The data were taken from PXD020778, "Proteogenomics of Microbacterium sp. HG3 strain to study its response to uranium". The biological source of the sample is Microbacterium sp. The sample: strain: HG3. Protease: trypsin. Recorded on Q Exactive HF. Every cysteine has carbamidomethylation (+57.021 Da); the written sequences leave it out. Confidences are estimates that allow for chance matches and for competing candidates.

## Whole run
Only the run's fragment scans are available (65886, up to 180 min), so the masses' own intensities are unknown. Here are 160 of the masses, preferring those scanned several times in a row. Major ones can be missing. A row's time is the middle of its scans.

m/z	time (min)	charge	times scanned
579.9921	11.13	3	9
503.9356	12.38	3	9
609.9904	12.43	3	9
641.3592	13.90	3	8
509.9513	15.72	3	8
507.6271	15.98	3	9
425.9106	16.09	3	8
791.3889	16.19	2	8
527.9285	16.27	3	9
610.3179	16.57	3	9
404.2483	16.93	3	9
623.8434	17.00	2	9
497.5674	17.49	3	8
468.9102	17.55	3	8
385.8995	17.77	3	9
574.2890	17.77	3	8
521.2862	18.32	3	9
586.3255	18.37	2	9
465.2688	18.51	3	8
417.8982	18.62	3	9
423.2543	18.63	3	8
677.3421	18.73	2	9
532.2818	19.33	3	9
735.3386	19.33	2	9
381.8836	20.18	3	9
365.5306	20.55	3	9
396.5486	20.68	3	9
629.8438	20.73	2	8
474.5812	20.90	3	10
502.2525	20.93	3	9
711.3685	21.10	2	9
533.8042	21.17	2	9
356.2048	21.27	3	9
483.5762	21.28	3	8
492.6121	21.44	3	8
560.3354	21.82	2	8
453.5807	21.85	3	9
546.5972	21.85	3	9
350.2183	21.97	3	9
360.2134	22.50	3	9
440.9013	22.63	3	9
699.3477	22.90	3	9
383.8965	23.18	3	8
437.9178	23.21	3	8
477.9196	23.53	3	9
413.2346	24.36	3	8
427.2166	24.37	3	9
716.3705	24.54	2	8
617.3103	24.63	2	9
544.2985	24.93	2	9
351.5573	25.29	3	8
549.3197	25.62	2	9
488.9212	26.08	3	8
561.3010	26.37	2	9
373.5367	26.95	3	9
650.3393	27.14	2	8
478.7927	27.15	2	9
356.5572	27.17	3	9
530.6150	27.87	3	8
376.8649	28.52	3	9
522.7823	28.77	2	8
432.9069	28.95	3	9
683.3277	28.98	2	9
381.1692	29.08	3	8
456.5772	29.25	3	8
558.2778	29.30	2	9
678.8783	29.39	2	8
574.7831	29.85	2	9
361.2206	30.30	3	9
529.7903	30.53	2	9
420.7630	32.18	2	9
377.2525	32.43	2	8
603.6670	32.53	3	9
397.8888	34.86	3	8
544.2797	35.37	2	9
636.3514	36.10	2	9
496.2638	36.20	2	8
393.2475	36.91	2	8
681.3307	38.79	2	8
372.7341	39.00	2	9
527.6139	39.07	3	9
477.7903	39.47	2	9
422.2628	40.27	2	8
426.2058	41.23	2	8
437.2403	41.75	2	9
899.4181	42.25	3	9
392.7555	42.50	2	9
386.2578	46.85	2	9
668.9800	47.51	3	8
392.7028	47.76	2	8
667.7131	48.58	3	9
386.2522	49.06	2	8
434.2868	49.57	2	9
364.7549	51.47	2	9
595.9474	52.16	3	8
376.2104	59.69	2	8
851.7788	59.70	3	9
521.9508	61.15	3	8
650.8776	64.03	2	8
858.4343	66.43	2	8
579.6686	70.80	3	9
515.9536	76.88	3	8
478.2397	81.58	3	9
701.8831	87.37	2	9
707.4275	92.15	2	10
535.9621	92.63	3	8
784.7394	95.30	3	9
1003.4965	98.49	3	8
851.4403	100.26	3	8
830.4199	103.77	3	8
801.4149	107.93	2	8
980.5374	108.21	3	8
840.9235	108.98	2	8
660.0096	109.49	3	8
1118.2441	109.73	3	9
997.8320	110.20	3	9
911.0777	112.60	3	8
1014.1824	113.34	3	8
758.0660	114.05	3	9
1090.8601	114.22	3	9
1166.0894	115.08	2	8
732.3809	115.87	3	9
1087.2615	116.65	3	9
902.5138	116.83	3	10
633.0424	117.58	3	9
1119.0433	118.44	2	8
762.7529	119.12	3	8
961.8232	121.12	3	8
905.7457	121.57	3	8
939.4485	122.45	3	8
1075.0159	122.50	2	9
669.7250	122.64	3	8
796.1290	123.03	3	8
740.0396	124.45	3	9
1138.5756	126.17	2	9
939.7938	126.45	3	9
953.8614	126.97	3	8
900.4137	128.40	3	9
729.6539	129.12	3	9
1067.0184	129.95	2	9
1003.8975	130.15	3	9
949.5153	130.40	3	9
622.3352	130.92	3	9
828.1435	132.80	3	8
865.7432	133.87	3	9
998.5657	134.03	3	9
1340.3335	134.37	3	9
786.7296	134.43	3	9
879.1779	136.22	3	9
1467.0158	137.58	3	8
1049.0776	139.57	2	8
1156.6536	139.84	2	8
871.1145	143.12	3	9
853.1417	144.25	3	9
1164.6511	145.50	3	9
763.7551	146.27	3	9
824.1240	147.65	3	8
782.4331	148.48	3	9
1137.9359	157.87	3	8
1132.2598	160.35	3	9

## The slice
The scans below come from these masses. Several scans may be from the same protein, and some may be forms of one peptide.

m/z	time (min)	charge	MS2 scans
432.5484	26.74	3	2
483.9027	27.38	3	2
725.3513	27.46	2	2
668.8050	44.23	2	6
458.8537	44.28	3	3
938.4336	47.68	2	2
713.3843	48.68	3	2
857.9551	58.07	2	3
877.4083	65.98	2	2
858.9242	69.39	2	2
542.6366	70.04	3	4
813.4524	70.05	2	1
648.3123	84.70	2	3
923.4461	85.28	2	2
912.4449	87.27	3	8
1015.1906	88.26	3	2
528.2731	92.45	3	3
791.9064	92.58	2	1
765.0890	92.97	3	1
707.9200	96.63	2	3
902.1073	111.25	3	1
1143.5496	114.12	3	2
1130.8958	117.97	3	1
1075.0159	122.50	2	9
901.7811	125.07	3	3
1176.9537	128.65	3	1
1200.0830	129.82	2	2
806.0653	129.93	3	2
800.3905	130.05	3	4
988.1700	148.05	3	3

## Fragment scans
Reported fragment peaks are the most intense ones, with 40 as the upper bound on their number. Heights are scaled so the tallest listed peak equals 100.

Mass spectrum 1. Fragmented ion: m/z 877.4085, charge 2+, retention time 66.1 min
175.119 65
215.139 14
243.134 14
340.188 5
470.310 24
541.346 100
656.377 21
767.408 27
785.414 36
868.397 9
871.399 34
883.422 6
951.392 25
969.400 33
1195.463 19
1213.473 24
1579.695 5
What each peak is:
  175.119 y1
  470.310 y4
  541.346 y5
  656.377 y6
  785.414 y7
  243.134 b2
  969.400 b9
  1213.473 b11
  1579.695 b15
  767.408 y7-H2O
  951.392 b9-H2O
  1195.463 b11-H2O
  215.139 a2
  868.397 p-H2O++
Peptide call: ELLAGQGFDEDAPVVR with a calcium ion in place of two protons (+37.947 Da); the site is not settled [0.40]; alternatively other [0.60]

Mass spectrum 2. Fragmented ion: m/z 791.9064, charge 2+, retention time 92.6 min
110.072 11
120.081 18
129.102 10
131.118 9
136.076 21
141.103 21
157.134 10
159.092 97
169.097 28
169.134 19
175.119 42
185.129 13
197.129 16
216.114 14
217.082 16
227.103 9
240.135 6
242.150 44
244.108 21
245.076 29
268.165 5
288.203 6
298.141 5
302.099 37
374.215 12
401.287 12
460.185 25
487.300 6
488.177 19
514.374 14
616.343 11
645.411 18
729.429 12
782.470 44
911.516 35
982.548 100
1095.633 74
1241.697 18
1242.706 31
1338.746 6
What each peak is:
  175.119 y1
  288.203 y2
  401.287 y3
  514.374 y4
  645.411 y5
  782.470 y6
  911.516 y7
  982.548 y8
  1095.633 y9
  1338.746 y11
  245.076 b2
  302.099 b3
  488.177 b4
  217.082 a2
  460.185 a4
  157.134 int(LA-CO)
  185.129 int(LA)
  216.114 int(GW-CO)
  244.108 int(GW)
  110.072 imm. H
  159.092 imm. W
Peptide call: DEGWLAEHMLLIR [0.99]

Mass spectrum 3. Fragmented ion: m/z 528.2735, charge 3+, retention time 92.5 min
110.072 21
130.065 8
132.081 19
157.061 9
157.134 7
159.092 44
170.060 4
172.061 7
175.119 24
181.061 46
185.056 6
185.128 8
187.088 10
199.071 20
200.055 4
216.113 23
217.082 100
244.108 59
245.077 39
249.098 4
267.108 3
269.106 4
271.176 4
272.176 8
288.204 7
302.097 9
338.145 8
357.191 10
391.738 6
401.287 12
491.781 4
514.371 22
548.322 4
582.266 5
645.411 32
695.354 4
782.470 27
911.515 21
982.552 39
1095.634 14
Same neutral mass as scan 2, in a different charge state and at about the same time. Shared peaks include that scan's y2, y3, y4, y5, y6, y7, y8 and y9.
What each peak is:
  175.119 y1
  288.204 y2
  401.287 y3
  514.371 y4
  645.411 y5
  782.470 y6
  391.738 y6++
  911.515 y7
  982.552 y8
  491.781 y8++
  1095.634 y9
  548.322 y9++
  245.077 b2
  302.097 b3
  271.176 y2-NH3
  217.082 a2
  157.134 int(LA-CO)
  185.128 int(LA)
  216.113 int(GW-CO)
  244.108 int(GW)
  249.098 int(EH-H2O)
  267.108 int(EH)
  269.106 int(HM)
  338.145 int(AEH)
  357.191 int(GWL)
  110.072 imm. H
  159.092 imm. W
Peptide call: DEGWLAEHMLLIR [0.99]

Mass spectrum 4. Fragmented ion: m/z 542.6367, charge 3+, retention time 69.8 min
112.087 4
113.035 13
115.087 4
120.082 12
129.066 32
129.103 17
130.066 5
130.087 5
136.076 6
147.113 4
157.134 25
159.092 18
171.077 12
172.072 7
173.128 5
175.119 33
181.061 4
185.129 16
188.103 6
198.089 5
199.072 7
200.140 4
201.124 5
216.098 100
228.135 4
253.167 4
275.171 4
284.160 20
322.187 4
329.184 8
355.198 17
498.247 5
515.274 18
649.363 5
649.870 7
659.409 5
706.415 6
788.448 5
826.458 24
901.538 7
What each peak is:
  175.119 y1
  515.274 y4
  826.458 y7
  649.363 y11++
  216.098 b2
  329.184 b3
  498.247 y4-NH3
  198.089 b2-H2O
  199.072 b2-NH3
  188.103 a2
  200.140 int(NL-CO)
  228.135 int(NL)
  112.087 imm. R-NH3
  159.092 imm. W
  649.870 y11++ 13C
Peptide call: TNLAMLRPTIPGWR [0.90]
Another precursor seems to contribute: ALLETLGLGAK [z=2] - y1 147.113, b2 185.129, y3 275.171, y7 659.409, y8 788.448, y9 901.538

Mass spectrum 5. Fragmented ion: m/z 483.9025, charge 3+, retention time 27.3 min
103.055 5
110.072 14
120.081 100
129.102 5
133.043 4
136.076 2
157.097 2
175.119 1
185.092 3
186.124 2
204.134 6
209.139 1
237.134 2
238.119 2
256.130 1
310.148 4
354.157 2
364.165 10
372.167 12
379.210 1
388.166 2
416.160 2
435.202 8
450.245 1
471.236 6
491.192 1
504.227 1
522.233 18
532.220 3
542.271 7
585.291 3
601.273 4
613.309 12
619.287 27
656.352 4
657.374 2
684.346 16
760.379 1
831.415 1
What each peak is:
  204.134 y2
  364.165 y3
  435.202 y4
  522.233 y5
  619.287 y6
  310.148 y6++
  372.167 b3
  471.236 b4
  542.271 b5
  613.309 b6
  684.346 b7
  831.415 b8
  129.102 y1-H2O
  186.124 y2-H2O
  504.227 y5-H2O
  601.273 y6-H2O
  354.157 b3-H2O
  656.352 a7
  157.097 int(PS-CO)
  185.092 int(PS)
  209.139 int(HV-CO)
  237.134 int(HV)
  238.119 int(PSA-H2O)
  256.130 int(PSA)
  379.210 int(HVAA)
  416.160 int(PSAC)
  110.072 imm. H
  120.081 imm. F
  133.043 imm. C(cam)
  136.076 imm. Y
Peptide call: AYHVAAAFPSACGK [0.99]

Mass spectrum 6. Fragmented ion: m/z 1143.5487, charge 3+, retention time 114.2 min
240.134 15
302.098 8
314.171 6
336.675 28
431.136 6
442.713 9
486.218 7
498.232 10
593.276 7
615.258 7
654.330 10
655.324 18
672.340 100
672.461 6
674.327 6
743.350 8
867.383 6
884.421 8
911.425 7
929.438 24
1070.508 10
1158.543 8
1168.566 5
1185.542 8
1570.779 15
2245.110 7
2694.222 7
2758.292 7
What each peak is:
  672.340 y5
  336.675 y5++
  884.421 y7
  442.713 y7++
  1070.508 y9
  1185.542 y10
  593.276 y10++
  314.171 b3
  486.218 b5
  615.258 b6
  743.350 b7
  929.438 b8
  1158.543 b10
  1570.779 b14
  654.330 y5-H2O
  655.324 y5-NH3
  867.383 y7-NH3
  911.425 b8-H2O
  302.098 int(EGD)
  498.232 int(DPER)
Peptide call: ALEGDEKWTQAILDLM(ox)QAVDDSVPDPERDR [0.90]

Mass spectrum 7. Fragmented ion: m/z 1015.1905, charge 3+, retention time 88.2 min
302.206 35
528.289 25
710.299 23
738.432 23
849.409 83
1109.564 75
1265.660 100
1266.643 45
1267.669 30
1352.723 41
What each peak is:
  849.409 y8
  1109.564 y10
  1265.660 y12
  528.289 b5
  738.432 b7
  1352.723 b13
Peptide call: RASNVPLVVEATDWTHGVFLGSNISSER via the M+2 peak [0.60]; alternatively other [0.40]

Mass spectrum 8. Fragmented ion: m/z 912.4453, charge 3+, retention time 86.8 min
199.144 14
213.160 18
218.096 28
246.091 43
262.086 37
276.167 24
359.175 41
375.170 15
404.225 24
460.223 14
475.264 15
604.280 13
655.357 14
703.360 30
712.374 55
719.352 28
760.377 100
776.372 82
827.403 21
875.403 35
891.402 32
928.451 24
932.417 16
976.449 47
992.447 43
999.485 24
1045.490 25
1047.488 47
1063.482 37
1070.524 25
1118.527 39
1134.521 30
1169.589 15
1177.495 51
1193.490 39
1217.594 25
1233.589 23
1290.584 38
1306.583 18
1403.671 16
What each peak is:
  276.167 y2
  404.225 y3
  475.264 y4
  703.360 y6
  760.377 y7
  875.403 y8
  976.449 y9
  1047.488 y10
  1118.527 y11
  1217.594 y12
  262.086 b2
  375.170 b3
  604.280 b6
  1193.490 b12
  1306.583 b13
  199.144 int(VV)
  213.160 int(LV)
Peptide call: NM(ox)ITGAAQM(ox)DGAILVVAATDGPMAQTR [0.40]; alternatively NMITGAAQM(ox)DGAILVVAATDGPM(ox)AQTR [0.35]; alternatively NM(ox)ITGAAQMDGAILVVAATDGPM(ox)AQTR [0.25]
Too few site-determining ions to place the modification firmly.

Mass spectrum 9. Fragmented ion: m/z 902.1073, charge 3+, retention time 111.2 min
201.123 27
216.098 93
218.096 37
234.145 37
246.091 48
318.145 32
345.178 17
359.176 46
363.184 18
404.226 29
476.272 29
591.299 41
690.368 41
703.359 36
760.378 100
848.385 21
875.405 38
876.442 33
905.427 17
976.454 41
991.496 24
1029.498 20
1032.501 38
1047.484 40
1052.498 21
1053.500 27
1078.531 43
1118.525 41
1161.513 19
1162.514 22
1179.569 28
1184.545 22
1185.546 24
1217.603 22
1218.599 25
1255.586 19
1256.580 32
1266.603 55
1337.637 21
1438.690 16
What each peak is:
  404.226 y3
  703.359 y6
  760.378 y7
  875.405 y8
  976.454 y9
  1047.484 y10
  1118.525 y11
  1217.603 y12
  246.091 b2
  359.176 b3
  1161.513 b12
  1256.580 b13-H2O
  218.096 a2
  1162.514 b12 13C
  1218.599 y12 13C
Peptide call: NMITGAAQMDGAILVVAATDGPMAQTR via the M+1 peak [0.70]; alternatively NMITGAAQ(deam)MDGAILVVAATDGPMAQTR [0.05]; alternatively other [0.25]
The 1 Da shift has two readings: isotope or deamidation.
Another precursor seems to contribute: SQFEQDILAYATASTSDSVVDLESK [z=3] - b2 216.098, y2 234.145, y4 476.272, y5 591.299, y6 690.368, b7 848.385, y9 991.496, b9 1032.501, y10 1078.531, y11 1179.569, b11 1266.603, y13 1337.637, b13 1438.690

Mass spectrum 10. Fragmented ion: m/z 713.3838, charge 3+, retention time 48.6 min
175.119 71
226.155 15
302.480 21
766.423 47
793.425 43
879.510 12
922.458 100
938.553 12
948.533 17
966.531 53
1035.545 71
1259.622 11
What each peak is:
  175.119 y1
  793.425 y6
  922.458 y7
  1035.545 y8
  1259.622 y10
  766.423 b7
  879.510 b8
  966.531 b9
  948.533 b9-H2O
  226.155 int(PK)
Peptide call: (pyro)-QRGITINISHIEYETPKR [0.90]

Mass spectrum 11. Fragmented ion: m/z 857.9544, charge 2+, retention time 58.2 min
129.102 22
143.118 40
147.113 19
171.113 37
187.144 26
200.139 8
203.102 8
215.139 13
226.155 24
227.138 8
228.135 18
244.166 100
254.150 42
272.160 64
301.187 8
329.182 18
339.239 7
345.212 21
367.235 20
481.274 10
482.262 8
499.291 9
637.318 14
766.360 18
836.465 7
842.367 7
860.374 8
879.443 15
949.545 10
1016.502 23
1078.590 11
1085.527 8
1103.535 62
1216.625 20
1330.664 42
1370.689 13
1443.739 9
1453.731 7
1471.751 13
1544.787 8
What each peak is:
  147.113 y1
  244.166 y2
  345.212 y3
  637.318 y5
  766.360 y6
  879.443 y7
  1016.502 y8
  1103.535 y9
  1216.625 y10
  1330.664 y11
  1443.739 y12
  1544.787 y13
  171.113 b2
  272.160 b3
  499.291 b5
  836.465 b8
  949.545 b9
  1078.590 b10
  1370.689 b12
  1471.751 b13
  129.102 y1-H2O
  226.155 y2-H2O
  227.138 y2-NH3
  1085.527 y9-H2O
  254.150 b3-H2O
  367.235 b4-H2O
  481.274 b5-H2O
  482.262 b5-NH3
  1453.731 b13-H2O
  143.118 a2
  187.144 int(IT-CO)
  200.139 int(IN-CO)
  215.139 int(IT)
  228.135 int(IN)
  329.182 int(TIN)
Peptide call: GITINISHIEYETPK [0.99]

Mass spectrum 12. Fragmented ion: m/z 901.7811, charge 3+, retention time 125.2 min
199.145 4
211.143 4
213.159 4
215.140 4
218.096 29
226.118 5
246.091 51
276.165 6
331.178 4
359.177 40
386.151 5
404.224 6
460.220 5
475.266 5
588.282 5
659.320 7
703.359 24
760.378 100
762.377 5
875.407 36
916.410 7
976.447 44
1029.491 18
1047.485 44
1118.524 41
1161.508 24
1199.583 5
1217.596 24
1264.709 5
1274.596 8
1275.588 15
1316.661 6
What each peak is:
  276.165 y2
  404.224 y3
  475.266 y4
  703.359 y6
  760.378 y7
  875.407 y8
  976.447 y9
  1047.485 y10
  1118.524 y11
  1217.596 y12
  1316.661 y13
  246.091 b2
  359.177 b3
  460.220 b4
  588.282 b6
  659.320 b7
  1161.508 b12
  1274.596 b13
  1029.491 y10-H2O
  1199.583 y12-H2O
  218.096 a2
  331.178 a3
  199.145 int(VV)
  213.159 int(LV)
  215.140 int(IT)
Peptide call: NMITGAAQMDGAILVVAATDGPMAQTR [0.99]

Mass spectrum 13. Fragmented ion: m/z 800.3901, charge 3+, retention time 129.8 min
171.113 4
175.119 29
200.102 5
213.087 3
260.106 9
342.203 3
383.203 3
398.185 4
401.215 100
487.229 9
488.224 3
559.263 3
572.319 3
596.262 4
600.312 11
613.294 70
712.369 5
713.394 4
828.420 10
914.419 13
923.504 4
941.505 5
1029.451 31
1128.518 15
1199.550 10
What each peak is:
  175.119 y1
  401.215 y3
  613.294 y5
  712.369 y6
  914.419 y8
  1029.451 y9
  1128.518 y10
  1199.550 y11
  487.229 b4
  600.312 b5
  713.394 b6
  828.420 b7
  941.505 b8
  383.203 y3-H2O
  596.262 y5-NH3
  398.185 b3-H2O
  923.504 b8-H2O
  572.319 a5
  171.113 int(AV)
  200.102 int(QA)
  213.087 int(PD)
  260.106 int(MQ)
  342.203 int(ILD)
Peptide call: WTQAILDLMQAVDDSVPDPER [0.99]

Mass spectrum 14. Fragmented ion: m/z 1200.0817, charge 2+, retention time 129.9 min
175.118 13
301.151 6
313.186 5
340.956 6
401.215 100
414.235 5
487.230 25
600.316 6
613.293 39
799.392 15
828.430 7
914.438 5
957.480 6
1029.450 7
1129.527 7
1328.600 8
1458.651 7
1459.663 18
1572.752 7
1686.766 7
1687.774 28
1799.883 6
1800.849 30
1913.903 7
The same neutral mass as scan 13, in a different charge state and at about the same time. Shared peaks include scan 13's b4, b5, b7, y1, y3, y5, y8 and y9.
What each peak is:
  175.118 y1
  401.215 y3
  613.293 y5
  799.392 y7
  914.438 y8
  1029.450 y9
  1458.651 y13
  1686.766 y15
  1799.883 y16
  487.230 b4
  600.316 b5
  828.430 b7
  1687.774 b15
  301.151 int(TQA)
  313.186 int(QAI)
  414.235 int(TQAI)
Peptide call: WTQAILDLMQAVDDSVPDPER [0.99]

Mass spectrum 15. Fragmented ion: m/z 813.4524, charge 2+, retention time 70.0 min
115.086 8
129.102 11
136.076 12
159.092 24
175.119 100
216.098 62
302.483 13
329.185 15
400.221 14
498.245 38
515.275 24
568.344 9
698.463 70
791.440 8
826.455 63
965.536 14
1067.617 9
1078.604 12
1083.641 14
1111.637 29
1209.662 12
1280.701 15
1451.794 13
Same neutral mass as scan 4, at another charge and at about the same time. The peaks in common include that scan's b2, b3, y1, y4 and y7.
What each peak is:
  175.119 y1
  515.275 y4
  826.455 y7
  216.098 b2
  329.185 b3
  400.221 b4
  1111.637 b10
  1451.794 b13
  498.245 y4-NH3
  965.536 y8-NH3
  1078.604 y9-NH3
  1209.662 y10-NH3
  1280.701 y11-NH3
  1083.641 a10
  159.092 imm. W
Peptide call: TNLAMLRPTIPGWR [0.90]

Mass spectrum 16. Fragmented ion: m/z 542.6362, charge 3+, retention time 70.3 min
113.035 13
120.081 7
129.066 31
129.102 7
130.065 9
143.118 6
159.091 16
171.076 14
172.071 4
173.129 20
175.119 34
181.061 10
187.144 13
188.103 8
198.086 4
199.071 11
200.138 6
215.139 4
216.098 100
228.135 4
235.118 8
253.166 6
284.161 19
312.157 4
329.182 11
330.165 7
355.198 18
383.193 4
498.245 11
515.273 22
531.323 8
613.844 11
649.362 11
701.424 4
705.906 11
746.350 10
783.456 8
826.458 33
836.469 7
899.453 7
The same precursor as scan 4. Recurring here: that scan's b2, b3, y1, y4, y7 and y11++.
What each peak is:
  175.119 y1
  515.273 y4
  826.458 y7
  613.844 y10++
  649.362 y11++
  705.906 y12++
  216.098 b2
  329.182 b3
  498.245 y4-NH3
  198.086 b2-H2O
  199.071 b2-NH3
  312.157 b3-NH3
  383.193 b4-NH3
  188.103 a2
  187.144 int(TI-CO)
  200.138 int(NL-CO)
  215.139 int(TI)
  228.135 int(NL)
  159.091 imm. W
Peptide call: TNLAMLRPTIPGWR [0.90]

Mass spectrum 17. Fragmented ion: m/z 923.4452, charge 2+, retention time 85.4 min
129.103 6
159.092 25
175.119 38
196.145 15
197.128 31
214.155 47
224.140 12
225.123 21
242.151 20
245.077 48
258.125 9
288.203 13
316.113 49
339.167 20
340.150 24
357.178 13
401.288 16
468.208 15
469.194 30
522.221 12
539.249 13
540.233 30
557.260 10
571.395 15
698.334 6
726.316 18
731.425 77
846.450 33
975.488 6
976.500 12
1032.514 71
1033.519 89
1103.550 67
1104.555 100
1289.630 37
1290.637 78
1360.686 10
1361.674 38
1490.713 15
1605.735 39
What each peak is:
  175.119 y1
  288.203 y2
  401.288 y3
  571.395 y5
  731.425 y6
  846.450 y7
  975.488 y8
  1032.514 y9
  1103.550 y10
  1289.630 y11
  1360.686 y12
  242.151 b2
  357.178 b3
  557.260 b5
  224.140 b2-H2O
  225.123 b2-NH3
  339.167 b3-H2O
  340.150 b3-NH3
  468.208 b4-H2O
  469.194 b4-NH3
  539.249 b5-H2O
  540.233 b5-NH3
  726.316 b6-NH3
  214.155 a2
  245.077 int(DE)
  258.125 int(AW)
  316.113 int(DEA)
  159.092 imm. W
  1033.519 y9 13C
Peptide call: QLDEAWAGEN(deam)CGLLLR [0.99]

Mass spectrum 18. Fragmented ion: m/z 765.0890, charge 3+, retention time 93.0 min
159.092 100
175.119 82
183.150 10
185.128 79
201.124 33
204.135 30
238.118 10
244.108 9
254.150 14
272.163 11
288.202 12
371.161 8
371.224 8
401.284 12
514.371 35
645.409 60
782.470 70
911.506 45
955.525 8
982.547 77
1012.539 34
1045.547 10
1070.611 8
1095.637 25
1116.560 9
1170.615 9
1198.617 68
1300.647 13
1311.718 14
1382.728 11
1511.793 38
Compared with scan 3, this peptide measures about 710.45 Da heavier. Shared peaks include that scan's y2, y3, y4, y5, y6, y7, y8 and y9. Moved by the same mass: scan 3's b2 to 955.525 (b9 here), b3 to 1012.539 (b10 here).
What each peak is:
  175.119 y1
  288.202 y2
  401.284 y3
  514.371 y4
  645.409 y5
  782.470 y6
  911.506 y7
  982.547 y8
  1095.637 y9
  185.128 b2
  272.163 b3
  371.224 b4
  955.525 b9
  1012.539 b10
  1198.617 b11
  1311.718 b12
  1382.728 b13
  1511.793 b14
  254.150 b3-H2O
  244.108 int(GW)
  159.092 imm. W
Peptide call: IASVIARDEGWLAEHMLLIR [0.99]

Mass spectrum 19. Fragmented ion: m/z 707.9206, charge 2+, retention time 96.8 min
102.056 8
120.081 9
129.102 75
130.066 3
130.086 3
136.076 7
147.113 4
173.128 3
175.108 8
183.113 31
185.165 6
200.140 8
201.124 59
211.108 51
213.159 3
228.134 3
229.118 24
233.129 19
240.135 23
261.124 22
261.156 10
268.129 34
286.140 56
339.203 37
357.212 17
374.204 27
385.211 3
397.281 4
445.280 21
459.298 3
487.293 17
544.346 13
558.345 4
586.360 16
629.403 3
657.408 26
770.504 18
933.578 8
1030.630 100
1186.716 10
What each peak is:
  147.113 y1
  261.156 y2
  445.280 y4
  544.346 y5
  933.578 y8
  1030.630 y9
  1186.716 y11
  229.118 b2
  286.140 b3
  385.211 b4
  129.102 y1-H2O
  130.086 y1-NH3
  357.212 y3-NH3
  211.108 b2-H2O
  268.129 b3-H2O
  102.056 a1
  201.124 a2
  185.165 int(LV-CO)
  200.140 int(LN-CO)
  213.159 int(LV)
  228.134 int(LN)
  233.129 int(PY-CO)
  261.124 int(PY)
  397.281 int(LLVA)
  487.293 int(PYLL)
  586.360 int(PYLLV)
  136.076 imm. Y
Peptide call: Q(deam)VGVPYLLVALNK [0.99]

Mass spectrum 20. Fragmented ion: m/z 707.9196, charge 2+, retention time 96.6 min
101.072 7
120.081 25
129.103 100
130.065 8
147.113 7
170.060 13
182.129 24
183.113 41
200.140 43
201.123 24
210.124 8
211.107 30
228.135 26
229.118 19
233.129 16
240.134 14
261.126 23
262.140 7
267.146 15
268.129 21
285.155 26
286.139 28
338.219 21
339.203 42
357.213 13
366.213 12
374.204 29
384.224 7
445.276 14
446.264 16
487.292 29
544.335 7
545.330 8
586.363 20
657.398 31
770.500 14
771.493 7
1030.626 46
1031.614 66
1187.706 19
What each peak is:
  147.113 y1
  262.140 y2
  446.264 y4
  545.330 y5
  771.493 y7
  1031.614 y9
  1187.706 y11
  228.135 b2
  285.155 b3
  384.224 b4
  129.103 y1-H2O
  357.213 y3-H2O
  210.124 b2-H2O
  211.107 b2-NH3
  267.146 b3-H2O
  268.129 b3-NH3
  366.213 b4-H2O
  101.072 a1
  200.140 a2
  487.292 int(PYLL)
  586.363 int(PYLLV)
  657.398 int(PYLLVA)
Peptide call: QVGVPYLLVALN(deam)K [0.99]

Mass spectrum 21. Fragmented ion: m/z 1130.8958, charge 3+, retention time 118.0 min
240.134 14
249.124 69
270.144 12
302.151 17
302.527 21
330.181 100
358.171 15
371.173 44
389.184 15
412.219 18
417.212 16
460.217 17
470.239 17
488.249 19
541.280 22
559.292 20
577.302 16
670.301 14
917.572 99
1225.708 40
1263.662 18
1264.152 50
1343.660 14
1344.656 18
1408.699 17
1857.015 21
What each peak is:
  917.572 y8
  1857.015 y16
  1263.662 y22++
  1343.660 y23++
  249.124 b2
  577.302 b6
  1225.708 y11-NH3
  330.181 b3-H2O
  417.212 b4-H2O
  488.249 b5-H2O
  559.292 b6-H2O
Peptide call: FTVSAAQCPQISEDWEEAVPLDVILFGGRR [0.60]; alternatively other [0.40]

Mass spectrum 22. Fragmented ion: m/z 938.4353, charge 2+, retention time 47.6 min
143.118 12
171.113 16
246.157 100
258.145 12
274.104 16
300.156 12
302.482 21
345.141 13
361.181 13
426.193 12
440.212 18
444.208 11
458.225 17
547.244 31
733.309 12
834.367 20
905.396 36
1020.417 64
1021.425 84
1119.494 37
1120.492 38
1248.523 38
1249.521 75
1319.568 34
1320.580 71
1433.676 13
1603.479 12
What each peak is:
  246.157 y2
  361.181 y3
  547.244 y5
  733.309 y7
  834.367 y8
  905.396 y9
  1020.417 y10
  1119.494 y11
  1248.523 y12
  1319.568 y13
  171.113 b2
  258.145 b3
  444.208 b5
  426.193 b5-H2O
  143.118 a2
  274.104 int(SAD)
  300.156 int(ADL)
  345.141 int(ASAD)
  1120.492 y11 13C
Peptide call: VASADLAEVDATADADDAR [0.99]

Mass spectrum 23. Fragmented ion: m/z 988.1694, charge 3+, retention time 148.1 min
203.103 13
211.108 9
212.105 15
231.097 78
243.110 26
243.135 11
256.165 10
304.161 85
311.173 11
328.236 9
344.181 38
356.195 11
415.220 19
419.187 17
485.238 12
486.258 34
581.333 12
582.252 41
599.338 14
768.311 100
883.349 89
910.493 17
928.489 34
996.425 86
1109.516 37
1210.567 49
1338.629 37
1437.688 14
What each peak is:
  304.161 y2
  419.187 y3
  582.252 y4
  768.311 y6
  883.349 y7
  996.425 y8
  1109.516 y9
  1210.567 y10
  1338.629 y11
  1437.688 y12
  231.097 b2
  344.181 b3
  415.220 b4
  486.258 b5
  599.338 b6
  928.489 b9
  581.333 b6-H2O
  910.493 b9-H2O
  203.103 a2
  243.110 int(NQ)
  243.135 int(EL)
  256.165 int(LAA)
  356.195 int(INQ)
  485.238 int(NQLE)
Peptide call: TELAALTDLINQLEVQTLLDGEYDER [0.99]

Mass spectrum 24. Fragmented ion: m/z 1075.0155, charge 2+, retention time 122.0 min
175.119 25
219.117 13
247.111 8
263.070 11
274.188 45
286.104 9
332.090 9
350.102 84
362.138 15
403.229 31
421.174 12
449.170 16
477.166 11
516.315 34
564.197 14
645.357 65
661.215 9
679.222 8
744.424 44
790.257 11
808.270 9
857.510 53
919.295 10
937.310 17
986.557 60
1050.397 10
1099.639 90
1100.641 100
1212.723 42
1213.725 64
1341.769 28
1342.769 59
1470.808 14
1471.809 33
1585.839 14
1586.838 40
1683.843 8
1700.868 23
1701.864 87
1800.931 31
What each peak is:
  175.119 y1
  274.188 y2
  403.229 y3
  516.315 y4
  645.357 y5
  744.424 y6
  857.510 y7
  986.557 y8
  1099.639 y9
  1212.723 y10
  1341.769 y11
  1470.808 y12
  1585.839 y13
  1700.868 y14
  350.102 b3
  449.170 b4
  564.197 b5
  679.222 b6
  808.270 b7
  937.310 b8
  1050.397 b9
  1683.843 y14-NH3
  286.104 b3-CH4SO
  332.090 b3-H2O
  661.215 b6-H2O
  790.257 b7-H2O
  919.295 b8-H2O
  421.174 a4
  219.117 int(M(ox)V-CO)
  247.111 int(M(ox)V)
  263.070 int(DM(ox))
  362.138 int(DM(ox)V)
  477.166 int(DM(ox)VD)
  1100.641 y9 13C
Peptide call: SDM(ox)VDDEEILELVELEVR [0.99]

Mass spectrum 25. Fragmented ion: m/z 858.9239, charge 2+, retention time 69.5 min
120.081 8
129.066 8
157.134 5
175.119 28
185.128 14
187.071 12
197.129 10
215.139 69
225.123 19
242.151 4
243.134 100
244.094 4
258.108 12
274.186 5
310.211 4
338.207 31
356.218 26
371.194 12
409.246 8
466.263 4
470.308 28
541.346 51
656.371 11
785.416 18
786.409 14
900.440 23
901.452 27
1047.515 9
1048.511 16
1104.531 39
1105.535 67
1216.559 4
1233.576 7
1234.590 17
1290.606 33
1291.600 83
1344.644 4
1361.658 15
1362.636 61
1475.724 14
What each peak is:
  175.119 y1
  274.186 y2
  470.308 y4
  541.346 y5
  656.371 y6
  785.416 y7
  900.440 y8
  1047.515 y9
  1104.531 y10
  1233.576 y11
  1290.606 y12
  243.134 b2
  356.218 b3
  1216.559 y11-NH3
  225.123 b2-H2O
  338.207 b3-H2O
  409.246 b4-H2O
  466.263 b5-H2O
  215.139 a2
  129.066 int(AG)
  157.134 int(LA-CO)
  185.128 int(LA)
  187.071 int(GQ(deam))
  197.129 int(PV)
  242.151 int(LAG)
  244.094 int(GQ(deam)G)
  258.108 int(AGQ(deam))
  371.194 int(LAGQ(deam))
  120.081 imm. F
Peptide call: ELLAGQ(deam)GFDEDAPVVR [0.98]

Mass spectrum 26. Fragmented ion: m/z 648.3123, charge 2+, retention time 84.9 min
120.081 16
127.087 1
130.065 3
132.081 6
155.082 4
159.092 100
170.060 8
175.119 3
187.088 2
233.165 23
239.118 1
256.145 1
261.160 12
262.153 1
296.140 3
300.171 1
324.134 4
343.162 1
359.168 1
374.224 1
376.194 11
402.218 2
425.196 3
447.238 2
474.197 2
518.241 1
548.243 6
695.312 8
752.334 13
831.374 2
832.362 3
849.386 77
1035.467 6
What each peak is:
  175.119 y1
  262.153 y2
  376.194 y3
  548.243 y5
  695.312 y6
  752.334 y7
  849.386 y8
  425.196 y8++
  1035.467 y9
  518.241 y9++
  261.160 b2
  447.238 b3
  359.168 y3-NH3
  474.197 y4-NH3
  831.374 y8-H2O
  832.362 y8-NH3
  233.165 a2
  127.087 int(PG-CO)
  155.082 int(PG)
  300.171 int(LW)
  120.081 imm. F
  159.092 imm. W
Peptide call: FLWPGFGDNSR [0.99]

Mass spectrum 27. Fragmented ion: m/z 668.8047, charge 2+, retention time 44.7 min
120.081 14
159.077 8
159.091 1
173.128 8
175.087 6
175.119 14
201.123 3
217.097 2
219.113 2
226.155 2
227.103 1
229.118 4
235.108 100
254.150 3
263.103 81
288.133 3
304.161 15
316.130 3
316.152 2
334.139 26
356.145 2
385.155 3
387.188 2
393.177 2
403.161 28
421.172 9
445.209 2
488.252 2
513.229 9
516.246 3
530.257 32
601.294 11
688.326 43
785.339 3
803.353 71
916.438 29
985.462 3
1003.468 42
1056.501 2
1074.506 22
What each peak is:
  175.119 y1
  304.161 y2
  530.257 y4
  601.294 y5
  688.326 y6
  803.353 y7
  916.438 y8
  1003.468 y9
  1074.506 y10
  263.103 b2
  334.139 b3
  421.172 b4
  513.229 y4-NH3
  785.339 y7-H2O
  393.177 y7-H2O++
  985.462 y9-H2O
  1056.501 y10-H2O
  316.130 b3-H2O
  403.161 b4-H2O
  516.246 b5-H2O
  235.108 a2
  159.077 int(AS)
  173.128 int(SI-CO)
  201.123 int(SI)
  219.113 int(FA)
  227.103 int(PE)
  229.118 int(ID)
  316.152 int(SID)
  356.145 int(PEE)
  387.188 int(ASID)
  120.081 imm. F
Peptide call: DFASIDSAPEER [0.99]

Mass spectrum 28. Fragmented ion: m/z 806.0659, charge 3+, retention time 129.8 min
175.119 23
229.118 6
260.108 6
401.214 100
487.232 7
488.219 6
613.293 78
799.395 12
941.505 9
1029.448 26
What each peak is:
  175.119 y1
  401.214 y3
  613.293 y5
  799.395 y7
  1029.448 y9
  487.232 b4
  941.505 b8
  229.118 int(LD)
Peptide call: WTQAILDLM(ox)QAVDDSVPDPER via the M+1 peak [0.85]; alternatively other [0.15]

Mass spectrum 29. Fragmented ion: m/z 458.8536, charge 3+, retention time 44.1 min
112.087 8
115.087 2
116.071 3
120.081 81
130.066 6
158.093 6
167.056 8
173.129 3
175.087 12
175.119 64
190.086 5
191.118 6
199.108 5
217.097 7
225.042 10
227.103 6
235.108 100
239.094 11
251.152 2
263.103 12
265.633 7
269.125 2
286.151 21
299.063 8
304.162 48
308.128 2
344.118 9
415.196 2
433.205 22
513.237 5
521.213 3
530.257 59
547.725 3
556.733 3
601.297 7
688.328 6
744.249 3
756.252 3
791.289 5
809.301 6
Compared with scan 27, this peptide measures about 37.94 Da heavier. Recurring here: that scan's b2, y1, y2, y4, y5 and y6.
What each peak is:
  175.119 y1
  304.162 y2
  433.205 y3
  530.257 y4
  265.633 y4++
  601.297 y5
  688.328 y6
  521.213 y9++
  556.733 y10++
  263.103 b2
  158.093 y1-NH3
  286.151 y2-H2O
  415.196 y3-H2O
  513.237 y4-NH3
  547.725 y10-H2O++
  756.252 b7-H2O
  235.108 a2
  199.108 int(PE-CO)
  227.103 int(PE)
  112.087 imm. R-NH3
  120.081 imm. F
Peptide call: DFASIDSAPEER + a calcium ion in place of two protons (+37.947 Da) (site open) [0.90]

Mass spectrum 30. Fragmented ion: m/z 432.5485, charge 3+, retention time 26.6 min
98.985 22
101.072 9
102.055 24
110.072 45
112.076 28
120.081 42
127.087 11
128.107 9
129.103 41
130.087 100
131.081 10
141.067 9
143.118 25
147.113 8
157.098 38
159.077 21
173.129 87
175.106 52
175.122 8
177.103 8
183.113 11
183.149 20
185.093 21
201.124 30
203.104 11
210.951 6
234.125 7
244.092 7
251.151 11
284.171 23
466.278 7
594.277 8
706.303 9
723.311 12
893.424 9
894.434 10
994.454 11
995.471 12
What each peak is:
  147.113 y1
  284.171 y2
  594.277 y4
  723.311 y5
  893.424 y7
  994.454 y8
  203.104 b2
  129.103 y1-H2O
  130.087 y1-NH3
  185.093 b2-H2O
  175.106 a2
  131.081 int(TG-CO)
  141.067 int(TG-H2O)
  159.077 int(TG)
  173.129 int(TV-CO)
  183.113 int(TV-H2O)
  201.124 int(TV)
  102.055 imm. E
  110.072 imm. H
  120.081 imm. F
Peptide call: TTVTGIEM(diox)FHK [0.90]

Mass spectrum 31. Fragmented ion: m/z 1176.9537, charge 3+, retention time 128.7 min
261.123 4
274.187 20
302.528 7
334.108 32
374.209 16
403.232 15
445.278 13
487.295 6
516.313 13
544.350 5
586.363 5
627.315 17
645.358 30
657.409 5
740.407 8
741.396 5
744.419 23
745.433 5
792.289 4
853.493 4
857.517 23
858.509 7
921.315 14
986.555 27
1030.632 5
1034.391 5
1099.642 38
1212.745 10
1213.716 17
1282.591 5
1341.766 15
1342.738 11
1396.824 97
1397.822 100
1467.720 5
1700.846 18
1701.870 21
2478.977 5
What each peak is:
  274.187 y2
  403.232 y3
  516.313 y4
  645.358 y5
  744.419 y6
  857.517 y7
  986.555 y8
  1099.642 y9
  1341.766 y11
  1700.846 y14
  1396.824 b13
  627.315 b6-H2O
  740.407 b7-H2O
  741.396 b7-NH3
  853.493 b8-H2O
  261.123 int(PY)
  334.108 int(SDM)
  374.209 int(PYL)
  487.295 int(PYLL)
  586.363 int(PYLLV)
  1397.822 b13 13C
Peptide call: Q(deam)VGVPYLLVALNKSDMVDDEEILELVELEVR [0.45]; alternatively QVGVPYLLVALN(deam)KSDMVDDEEILELVELEVR [0.30]; alternatively QVGVPYLLVALNKSDMVDDEEILELVELEVR via the M+1 peak [0.15]
The 1 Da shift has two readings: isotope or deamidation.

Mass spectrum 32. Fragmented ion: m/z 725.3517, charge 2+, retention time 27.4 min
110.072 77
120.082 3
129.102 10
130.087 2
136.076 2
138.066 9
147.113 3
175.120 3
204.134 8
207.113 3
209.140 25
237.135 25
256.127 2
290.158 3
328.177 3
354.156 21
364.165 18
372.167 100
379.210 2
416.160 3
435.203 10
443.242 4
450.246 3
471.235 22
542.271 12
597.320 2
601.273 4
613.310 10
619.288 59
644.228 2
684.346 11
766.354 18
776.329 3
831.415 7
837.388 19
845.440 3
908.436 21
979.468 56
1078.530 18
The same neutral mass as scan 5, in a different charge state and at about the same time. The peaks in common include that scan's b5, b6, b7, b8, y2, y3, y4 and y6.
What each peak is:
  147.113 y1
  204.134 y2
  364.165 y3
  435.203 y4
  619.288 y6
  766.354 y7
  837.388 y8
  908.436 y9
  979.468 y10
  1078.530 y11
  372.167 b3
  471.235 b4
  542.271 b5
  613.310 b6
  684.346 b7
  831.415 b8
  129.102 y1-H2O
  130.087 y1-NH3
  601.273 y6-H2O
  354.156 b3-H2O
  207.113 a2
  443.242 a4
  209.140 int(HV-CO)
  237.135 int(HV)
  256.127 int(PSA)
  379.210 int(HVAA)
  416.160 int(PSAC)
  110.072 imm. H
  120.082 imm. F
  136.076 imm. Y
Peptide call: AYHVAAAFPSACGK [0.99]

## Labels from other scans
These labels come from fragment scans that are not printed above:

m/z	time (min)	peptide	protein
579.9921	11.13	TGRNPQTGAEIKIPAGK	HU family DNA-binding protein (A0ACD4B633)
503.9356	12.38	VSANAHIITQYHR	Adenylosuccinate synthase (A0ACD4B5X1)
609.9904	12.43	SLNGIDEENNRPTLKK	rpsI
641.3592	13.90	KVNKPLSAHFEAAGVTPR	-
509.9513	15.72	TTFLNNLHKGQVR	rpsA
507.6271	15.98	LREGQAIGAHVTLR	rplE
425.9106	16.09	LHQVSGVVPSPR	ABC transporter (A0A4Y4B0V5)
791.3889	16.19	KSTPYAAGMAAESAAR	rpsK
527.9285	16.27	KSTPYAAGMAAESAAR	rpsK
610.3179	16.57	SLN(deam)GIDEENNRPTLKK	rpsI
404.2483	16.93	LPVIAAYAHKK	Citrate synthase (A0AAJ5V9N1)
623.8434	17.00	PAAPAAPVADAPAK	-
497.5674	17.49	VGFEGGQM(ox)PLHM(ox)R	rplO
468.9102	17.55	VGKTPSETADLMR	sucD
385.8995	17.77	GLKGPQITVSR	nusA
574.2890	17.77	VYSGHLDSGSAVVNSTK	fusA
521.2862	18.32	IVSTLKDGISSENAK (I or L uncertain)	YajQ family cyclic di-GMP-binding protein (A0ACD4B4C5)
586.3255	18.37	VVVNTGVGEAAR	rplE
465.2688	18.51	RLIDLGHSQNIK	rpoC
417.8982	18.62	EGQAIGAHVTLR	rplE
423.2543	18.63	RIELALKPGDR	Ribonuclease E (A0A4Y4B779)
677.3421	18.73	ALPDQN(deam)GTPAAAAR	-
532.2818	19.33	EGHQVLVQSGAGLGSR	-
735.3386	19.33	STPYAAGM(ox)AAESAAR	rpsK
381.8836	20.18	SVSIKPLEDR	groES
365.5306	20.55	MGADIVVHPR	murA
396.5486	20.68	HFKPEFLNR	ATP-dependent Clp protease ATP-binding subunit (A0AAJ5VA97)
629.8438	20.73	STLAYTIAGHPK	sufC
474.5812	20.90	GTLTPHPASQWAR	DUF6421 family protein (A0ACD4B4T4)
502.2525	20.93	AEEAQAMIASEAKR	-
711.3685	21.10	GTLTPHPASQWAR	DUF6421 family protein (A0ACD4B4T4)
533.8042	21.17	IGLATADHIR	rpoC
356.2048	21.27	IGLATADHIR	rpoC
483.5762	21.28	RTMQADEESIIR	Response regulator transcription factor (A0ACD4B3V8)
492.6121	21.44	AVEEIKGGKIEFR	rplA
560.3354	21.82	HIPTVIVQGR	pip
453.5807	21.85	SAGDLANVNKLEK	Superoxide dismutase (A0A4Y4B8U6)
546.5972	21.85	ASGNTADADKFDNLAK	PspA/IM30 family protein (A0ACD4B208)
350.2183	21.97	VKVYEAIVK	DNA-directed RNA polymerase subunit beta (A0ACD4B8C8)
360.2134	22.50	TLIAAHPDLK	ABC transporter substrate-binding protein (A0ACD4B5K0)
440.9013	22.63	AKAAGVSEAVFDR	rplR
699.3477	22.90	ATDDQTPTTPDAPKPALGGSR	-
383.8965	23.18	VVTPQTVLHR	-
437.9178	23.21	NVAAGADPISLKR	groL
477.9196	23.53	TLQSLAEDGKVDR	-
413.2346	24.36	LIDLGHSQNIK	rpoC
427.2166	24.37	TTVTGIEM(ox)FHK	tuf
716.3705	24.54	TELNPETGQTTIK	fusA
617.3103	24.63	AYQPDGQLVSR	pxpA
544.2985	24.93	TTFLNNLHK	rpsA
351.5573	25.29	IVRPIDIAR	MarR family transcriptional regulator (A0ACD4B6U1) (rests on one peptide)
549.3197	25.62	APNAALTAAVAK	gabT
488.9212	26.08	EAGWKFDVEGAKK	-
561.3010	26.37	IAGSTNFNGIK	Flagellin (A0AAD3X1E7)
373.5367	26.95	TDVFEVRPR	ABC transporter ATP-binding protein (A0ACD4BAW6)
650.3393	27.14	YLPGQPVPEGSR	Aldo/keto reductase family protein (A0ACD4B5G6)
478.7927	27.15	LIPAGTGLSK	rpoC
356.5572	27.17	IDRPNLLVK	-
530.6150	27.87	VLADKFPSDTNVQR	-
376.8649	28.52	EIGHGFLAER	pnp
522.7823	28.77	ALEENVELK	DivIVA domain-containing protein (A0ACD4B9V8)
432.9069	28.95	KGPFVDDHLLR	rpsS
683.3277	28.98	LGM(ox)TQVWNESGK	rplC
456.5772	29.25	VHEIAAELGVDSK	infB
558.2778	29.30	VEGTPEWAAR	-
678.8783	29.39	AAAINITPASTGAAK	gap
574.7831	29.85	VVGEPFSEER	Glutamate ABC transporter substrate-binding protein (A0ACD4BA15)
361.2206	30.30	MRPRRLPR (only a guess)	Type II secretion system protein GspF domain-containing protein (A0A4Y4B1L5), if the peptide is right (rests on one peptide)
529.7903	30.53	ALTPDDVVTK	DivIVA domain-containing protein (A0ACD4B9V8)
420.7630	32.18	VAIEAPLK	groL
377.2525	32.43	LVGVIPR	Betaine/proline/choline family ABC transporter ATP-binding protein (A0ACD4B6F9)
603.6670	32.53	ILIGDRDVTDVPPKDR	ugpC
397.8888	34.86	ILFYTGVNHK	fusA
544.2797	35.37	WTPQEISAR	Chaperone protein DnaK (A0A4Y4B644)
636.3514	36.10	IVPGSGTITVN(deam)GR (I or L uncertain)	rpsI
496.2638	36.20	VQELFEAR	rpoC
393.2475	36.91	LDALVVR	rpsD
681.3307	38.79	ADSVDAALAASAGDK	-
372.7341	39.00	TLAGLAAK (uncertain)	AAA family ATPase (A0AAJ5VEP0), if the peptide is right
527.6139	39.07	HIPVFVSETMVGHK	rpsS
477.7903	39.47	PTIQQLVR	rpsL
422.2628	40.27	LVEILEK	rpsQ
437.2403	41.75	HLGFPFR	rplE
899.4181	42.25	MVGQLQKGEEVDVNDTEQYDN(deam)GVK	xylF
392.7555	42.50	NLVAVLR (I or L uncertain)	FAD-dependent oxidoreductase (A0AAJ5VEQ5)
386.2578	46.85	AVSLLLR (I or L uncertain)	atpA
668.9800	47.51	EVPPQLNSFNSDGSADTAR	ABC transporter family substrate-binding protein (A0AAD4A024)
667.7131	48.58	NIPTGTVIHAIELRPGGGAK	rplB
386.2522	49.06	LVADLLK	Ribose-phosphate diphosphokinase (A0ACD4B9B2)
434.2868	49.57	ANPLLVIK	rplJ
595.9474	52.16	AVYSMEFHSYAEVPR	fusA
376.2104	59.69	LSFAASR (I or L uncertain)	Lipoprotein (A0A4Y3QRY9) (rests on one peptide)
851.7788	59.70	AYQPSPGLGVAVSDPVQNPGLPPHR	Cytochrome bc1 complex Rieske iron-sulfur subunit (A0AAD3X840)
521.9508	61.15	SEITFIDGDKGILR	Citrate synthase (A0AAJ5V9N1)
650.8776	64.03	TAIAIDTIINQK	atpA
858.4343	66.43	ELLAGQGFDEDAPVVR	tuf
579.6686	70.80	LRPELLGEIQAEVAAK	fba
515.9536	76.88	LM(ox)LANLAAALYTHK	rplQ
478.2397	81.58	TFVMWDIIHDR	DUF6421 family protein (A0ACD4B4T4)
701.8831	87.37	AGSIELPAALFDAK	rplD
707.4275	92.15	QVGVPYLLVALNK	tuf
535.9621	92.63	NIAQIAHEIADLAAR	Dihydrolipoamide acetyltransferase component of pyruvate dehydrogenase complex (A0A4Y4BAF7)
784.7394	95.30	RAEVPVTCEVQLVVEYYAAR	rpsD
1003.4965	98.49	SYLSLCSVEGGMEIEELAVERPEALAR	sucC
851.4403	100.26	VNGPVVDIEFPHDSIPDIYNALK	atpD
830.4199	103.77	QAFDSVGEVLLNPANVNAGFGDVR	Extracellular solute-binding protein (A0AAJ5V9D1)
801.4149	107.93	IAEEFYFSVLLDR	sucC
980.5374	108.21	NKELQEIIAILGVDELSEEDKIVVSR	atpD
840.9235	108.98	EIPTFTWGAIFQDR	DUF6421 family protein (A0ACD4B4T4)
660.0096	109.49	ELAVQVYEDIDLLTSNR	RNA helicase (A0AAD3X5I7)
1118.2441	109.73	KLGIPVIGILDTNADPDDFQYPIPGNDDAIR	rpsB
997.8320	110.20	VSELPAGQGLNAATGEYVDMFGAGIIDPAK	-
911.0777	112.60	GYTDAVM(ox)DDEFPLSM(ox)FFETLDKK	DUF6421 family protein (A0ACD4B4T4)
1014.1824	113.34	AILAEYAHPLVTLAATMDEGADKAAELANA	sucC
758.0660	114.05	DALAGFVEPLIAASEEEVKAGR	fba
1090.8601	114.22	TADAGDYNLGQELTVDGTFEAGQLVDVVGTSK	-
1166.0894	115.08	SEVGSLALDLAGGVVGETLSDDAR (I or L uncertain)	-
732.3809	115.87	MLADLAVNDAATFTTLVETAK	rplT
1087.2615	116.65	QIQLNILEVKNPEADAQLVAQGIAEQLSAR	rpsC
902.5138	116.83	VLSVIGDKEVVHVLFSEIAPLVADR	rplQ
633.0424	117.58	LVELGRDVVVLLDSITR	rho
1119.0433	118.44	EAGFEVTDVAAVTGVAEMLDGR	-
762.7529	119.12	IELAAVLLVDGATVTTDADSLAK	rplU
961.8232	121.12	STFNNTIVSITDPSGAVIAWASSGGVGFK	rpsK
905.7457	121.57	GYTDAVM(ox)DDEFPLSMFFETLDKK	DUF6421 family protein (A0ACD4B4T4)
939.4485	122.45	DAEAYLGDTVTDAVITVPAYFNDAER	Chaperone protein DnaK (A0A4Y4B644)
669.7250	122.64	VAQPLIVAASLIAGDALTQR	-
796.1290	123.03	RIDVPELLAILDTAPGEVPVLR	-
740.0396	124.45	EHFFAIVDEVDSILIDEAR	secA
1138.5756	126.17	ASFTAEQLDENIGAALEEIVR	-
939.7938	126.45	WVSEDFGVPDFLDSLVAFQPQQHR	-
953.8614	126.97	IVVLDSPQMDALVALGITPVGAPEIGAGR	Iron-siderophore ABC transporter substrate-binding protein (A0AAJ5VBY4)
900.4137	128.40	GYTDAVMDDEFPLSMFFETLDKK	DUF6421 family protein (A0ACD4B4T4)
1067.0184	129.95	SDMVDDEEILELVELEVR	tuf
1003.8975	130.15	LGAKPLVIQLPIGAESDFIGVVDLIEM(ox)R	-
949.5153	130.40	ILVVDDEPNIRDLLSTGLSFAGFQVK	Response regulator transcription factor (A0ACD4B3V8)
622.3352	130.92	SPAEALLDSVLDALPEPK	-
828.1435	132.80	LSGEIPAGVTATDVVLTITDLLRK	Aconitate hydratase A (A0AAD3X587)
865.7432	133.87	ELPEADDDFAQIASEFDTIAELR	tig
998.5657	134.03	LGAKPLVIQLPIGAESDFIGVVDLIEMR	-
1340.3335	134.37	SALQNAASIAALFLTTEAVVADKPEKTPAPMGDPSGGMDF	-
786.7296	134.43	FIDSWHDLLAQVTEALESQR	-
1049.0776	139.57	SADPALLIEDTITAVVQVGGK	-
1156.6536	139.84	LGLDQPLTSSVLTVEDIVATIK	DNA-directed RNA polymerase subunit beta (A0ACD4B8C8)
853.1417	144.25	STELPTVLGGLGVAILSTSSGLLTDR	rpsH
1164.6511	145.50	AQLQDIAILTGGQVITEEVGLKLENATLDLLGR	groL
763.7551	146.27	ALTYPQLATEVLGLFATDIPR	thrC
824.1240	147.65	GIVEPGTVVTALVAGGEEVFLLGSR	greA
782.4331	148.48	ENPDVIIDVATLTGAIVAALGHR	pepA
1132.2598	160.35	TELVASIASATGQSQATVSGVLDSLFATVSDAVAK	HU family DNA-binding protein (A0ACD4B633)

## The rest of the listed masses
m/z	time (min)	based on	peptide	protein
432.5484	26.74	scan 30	TTVTGIEM(diox)FHK	tuf
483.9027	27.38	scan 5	AYHVAAAFPSACGK	pckG
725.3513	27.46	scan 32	AYHVAAAFPSACGK	pckG
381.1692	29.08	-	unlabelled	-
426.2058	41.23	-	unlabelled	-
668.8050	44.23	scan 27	DFASIDSAPEER	tuf
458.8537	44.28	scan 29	DFASIDSAPEER with a calcium ion in place of two protons (+37.947 Da); the site is not settled	tuf
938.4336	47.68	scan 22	VASADLAEVDATADADDAR	-
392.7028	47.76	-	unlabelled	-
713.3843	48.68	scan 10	(pyro)-QRGITINISHIEYETPKR	tuf
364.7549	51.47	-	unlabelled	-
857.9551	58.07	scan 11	GITINISHIEYETPK	tuf
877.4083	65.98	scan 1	ELLAGQGFDEDAPVVR + a calcium ion in place of two protons (+37.947 Da) (site open) (only a guess)	tuf, if the peptide is right
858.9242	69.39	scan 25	ELLAGQ(deam)GFDEDAPVVR	tuf
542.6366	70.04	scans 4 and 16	TNLAMLRPTIPGWR	pckG
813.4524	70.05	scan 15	TNLAMLRPTIPGWR	pckG
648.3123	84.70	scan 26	FLWPGFGDNSR	pckG
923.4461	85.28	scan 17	QLDEAWAGEN(deam)CGLLLR	tuf
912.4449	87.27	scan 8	NM(ox)ITGAAQM(ox)DGAILVVAATDGPMAQTR (site uncertain)	tuf
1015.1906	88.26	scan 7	RASNVPLVVEATDWTHGVFLGSNISSER via the M+2 peak (uncertain)	pckG, if the peptide is right
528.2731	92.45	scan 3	DEGWLAEHMLLIR	pckG
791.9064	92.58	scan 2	DEGWLAEHMLLIR	pckG
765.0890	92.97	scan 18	IASVIARDEGWLAEHMLLIR	pckG
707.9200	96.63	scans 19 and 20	Q(deam)VGVPYLLVALNK	tuf
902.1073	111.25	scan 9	NMITGAAQMDGAILVVAATDGPMAQTR via the M+1 peak (uncertain)	tuf, if the peptide is right
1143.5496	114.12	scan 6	ALEGDEKWTQAILDLM(ox)QAVDDSVPDPERDR	tuf
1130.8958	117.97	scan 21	FTVSAAQCPQISEDWEEAVPLDVILFGGRR (uncertain)	pckG, if the peptide is right
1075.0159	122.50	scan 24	SDM(ox)VDDEEILELVELEVR	tuf
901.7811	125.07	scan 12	NMITGAAQMDGAILVVAATDGPMAQTR	tuf
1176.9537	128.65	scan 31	Q(deam)VGVPYLLVALNKSDMVDDEEILELVELEVR (uncertain)	tuf
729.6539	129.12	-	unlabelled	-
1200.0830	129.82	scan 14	WTQAILDLMQAVDDSVPDPER	tuf
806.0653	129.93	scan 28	WTQAILDLM(ox)QAVDDSVPDPER via the M+1 peak	tuf
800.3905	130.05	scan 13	WTQAILDLMQAVDDSVPDPER	tuf
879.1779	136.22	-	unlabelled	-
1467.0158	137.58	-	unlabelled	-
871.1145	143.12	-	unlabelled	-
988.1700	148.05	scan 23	TELAALTDLINQLEVQTLLDGEYDER	-
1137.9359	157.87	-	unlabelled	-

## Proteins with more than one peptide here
- Scans 2, 3, 4, 5, 15, 16, 18, 26 and 32: 5 peptides of Phosphoenolpyruvate carboxykinase [GTP] (pckG, A0AAJ5SK89, Microbacterium maritypicum). These scans cover residues 250-269, 277-304 and 522-532 of its 620 residues. Scans 7 and 21 may belong here too.
- Scans 6, 8, 10, 11, 12, 13, 14, 17, 19, 20, 24, 25, 27, 28, 29, 30 and 31: 12 peptides of Elongation factor Tu (tuf, A0ACD4B3X4, Microbacterium maritypicum). These scans cover residues 49-78, 94-120, 128-174, 180-209 and 256-282 of its 396 residues. Scans 1 and 9 may belong here too.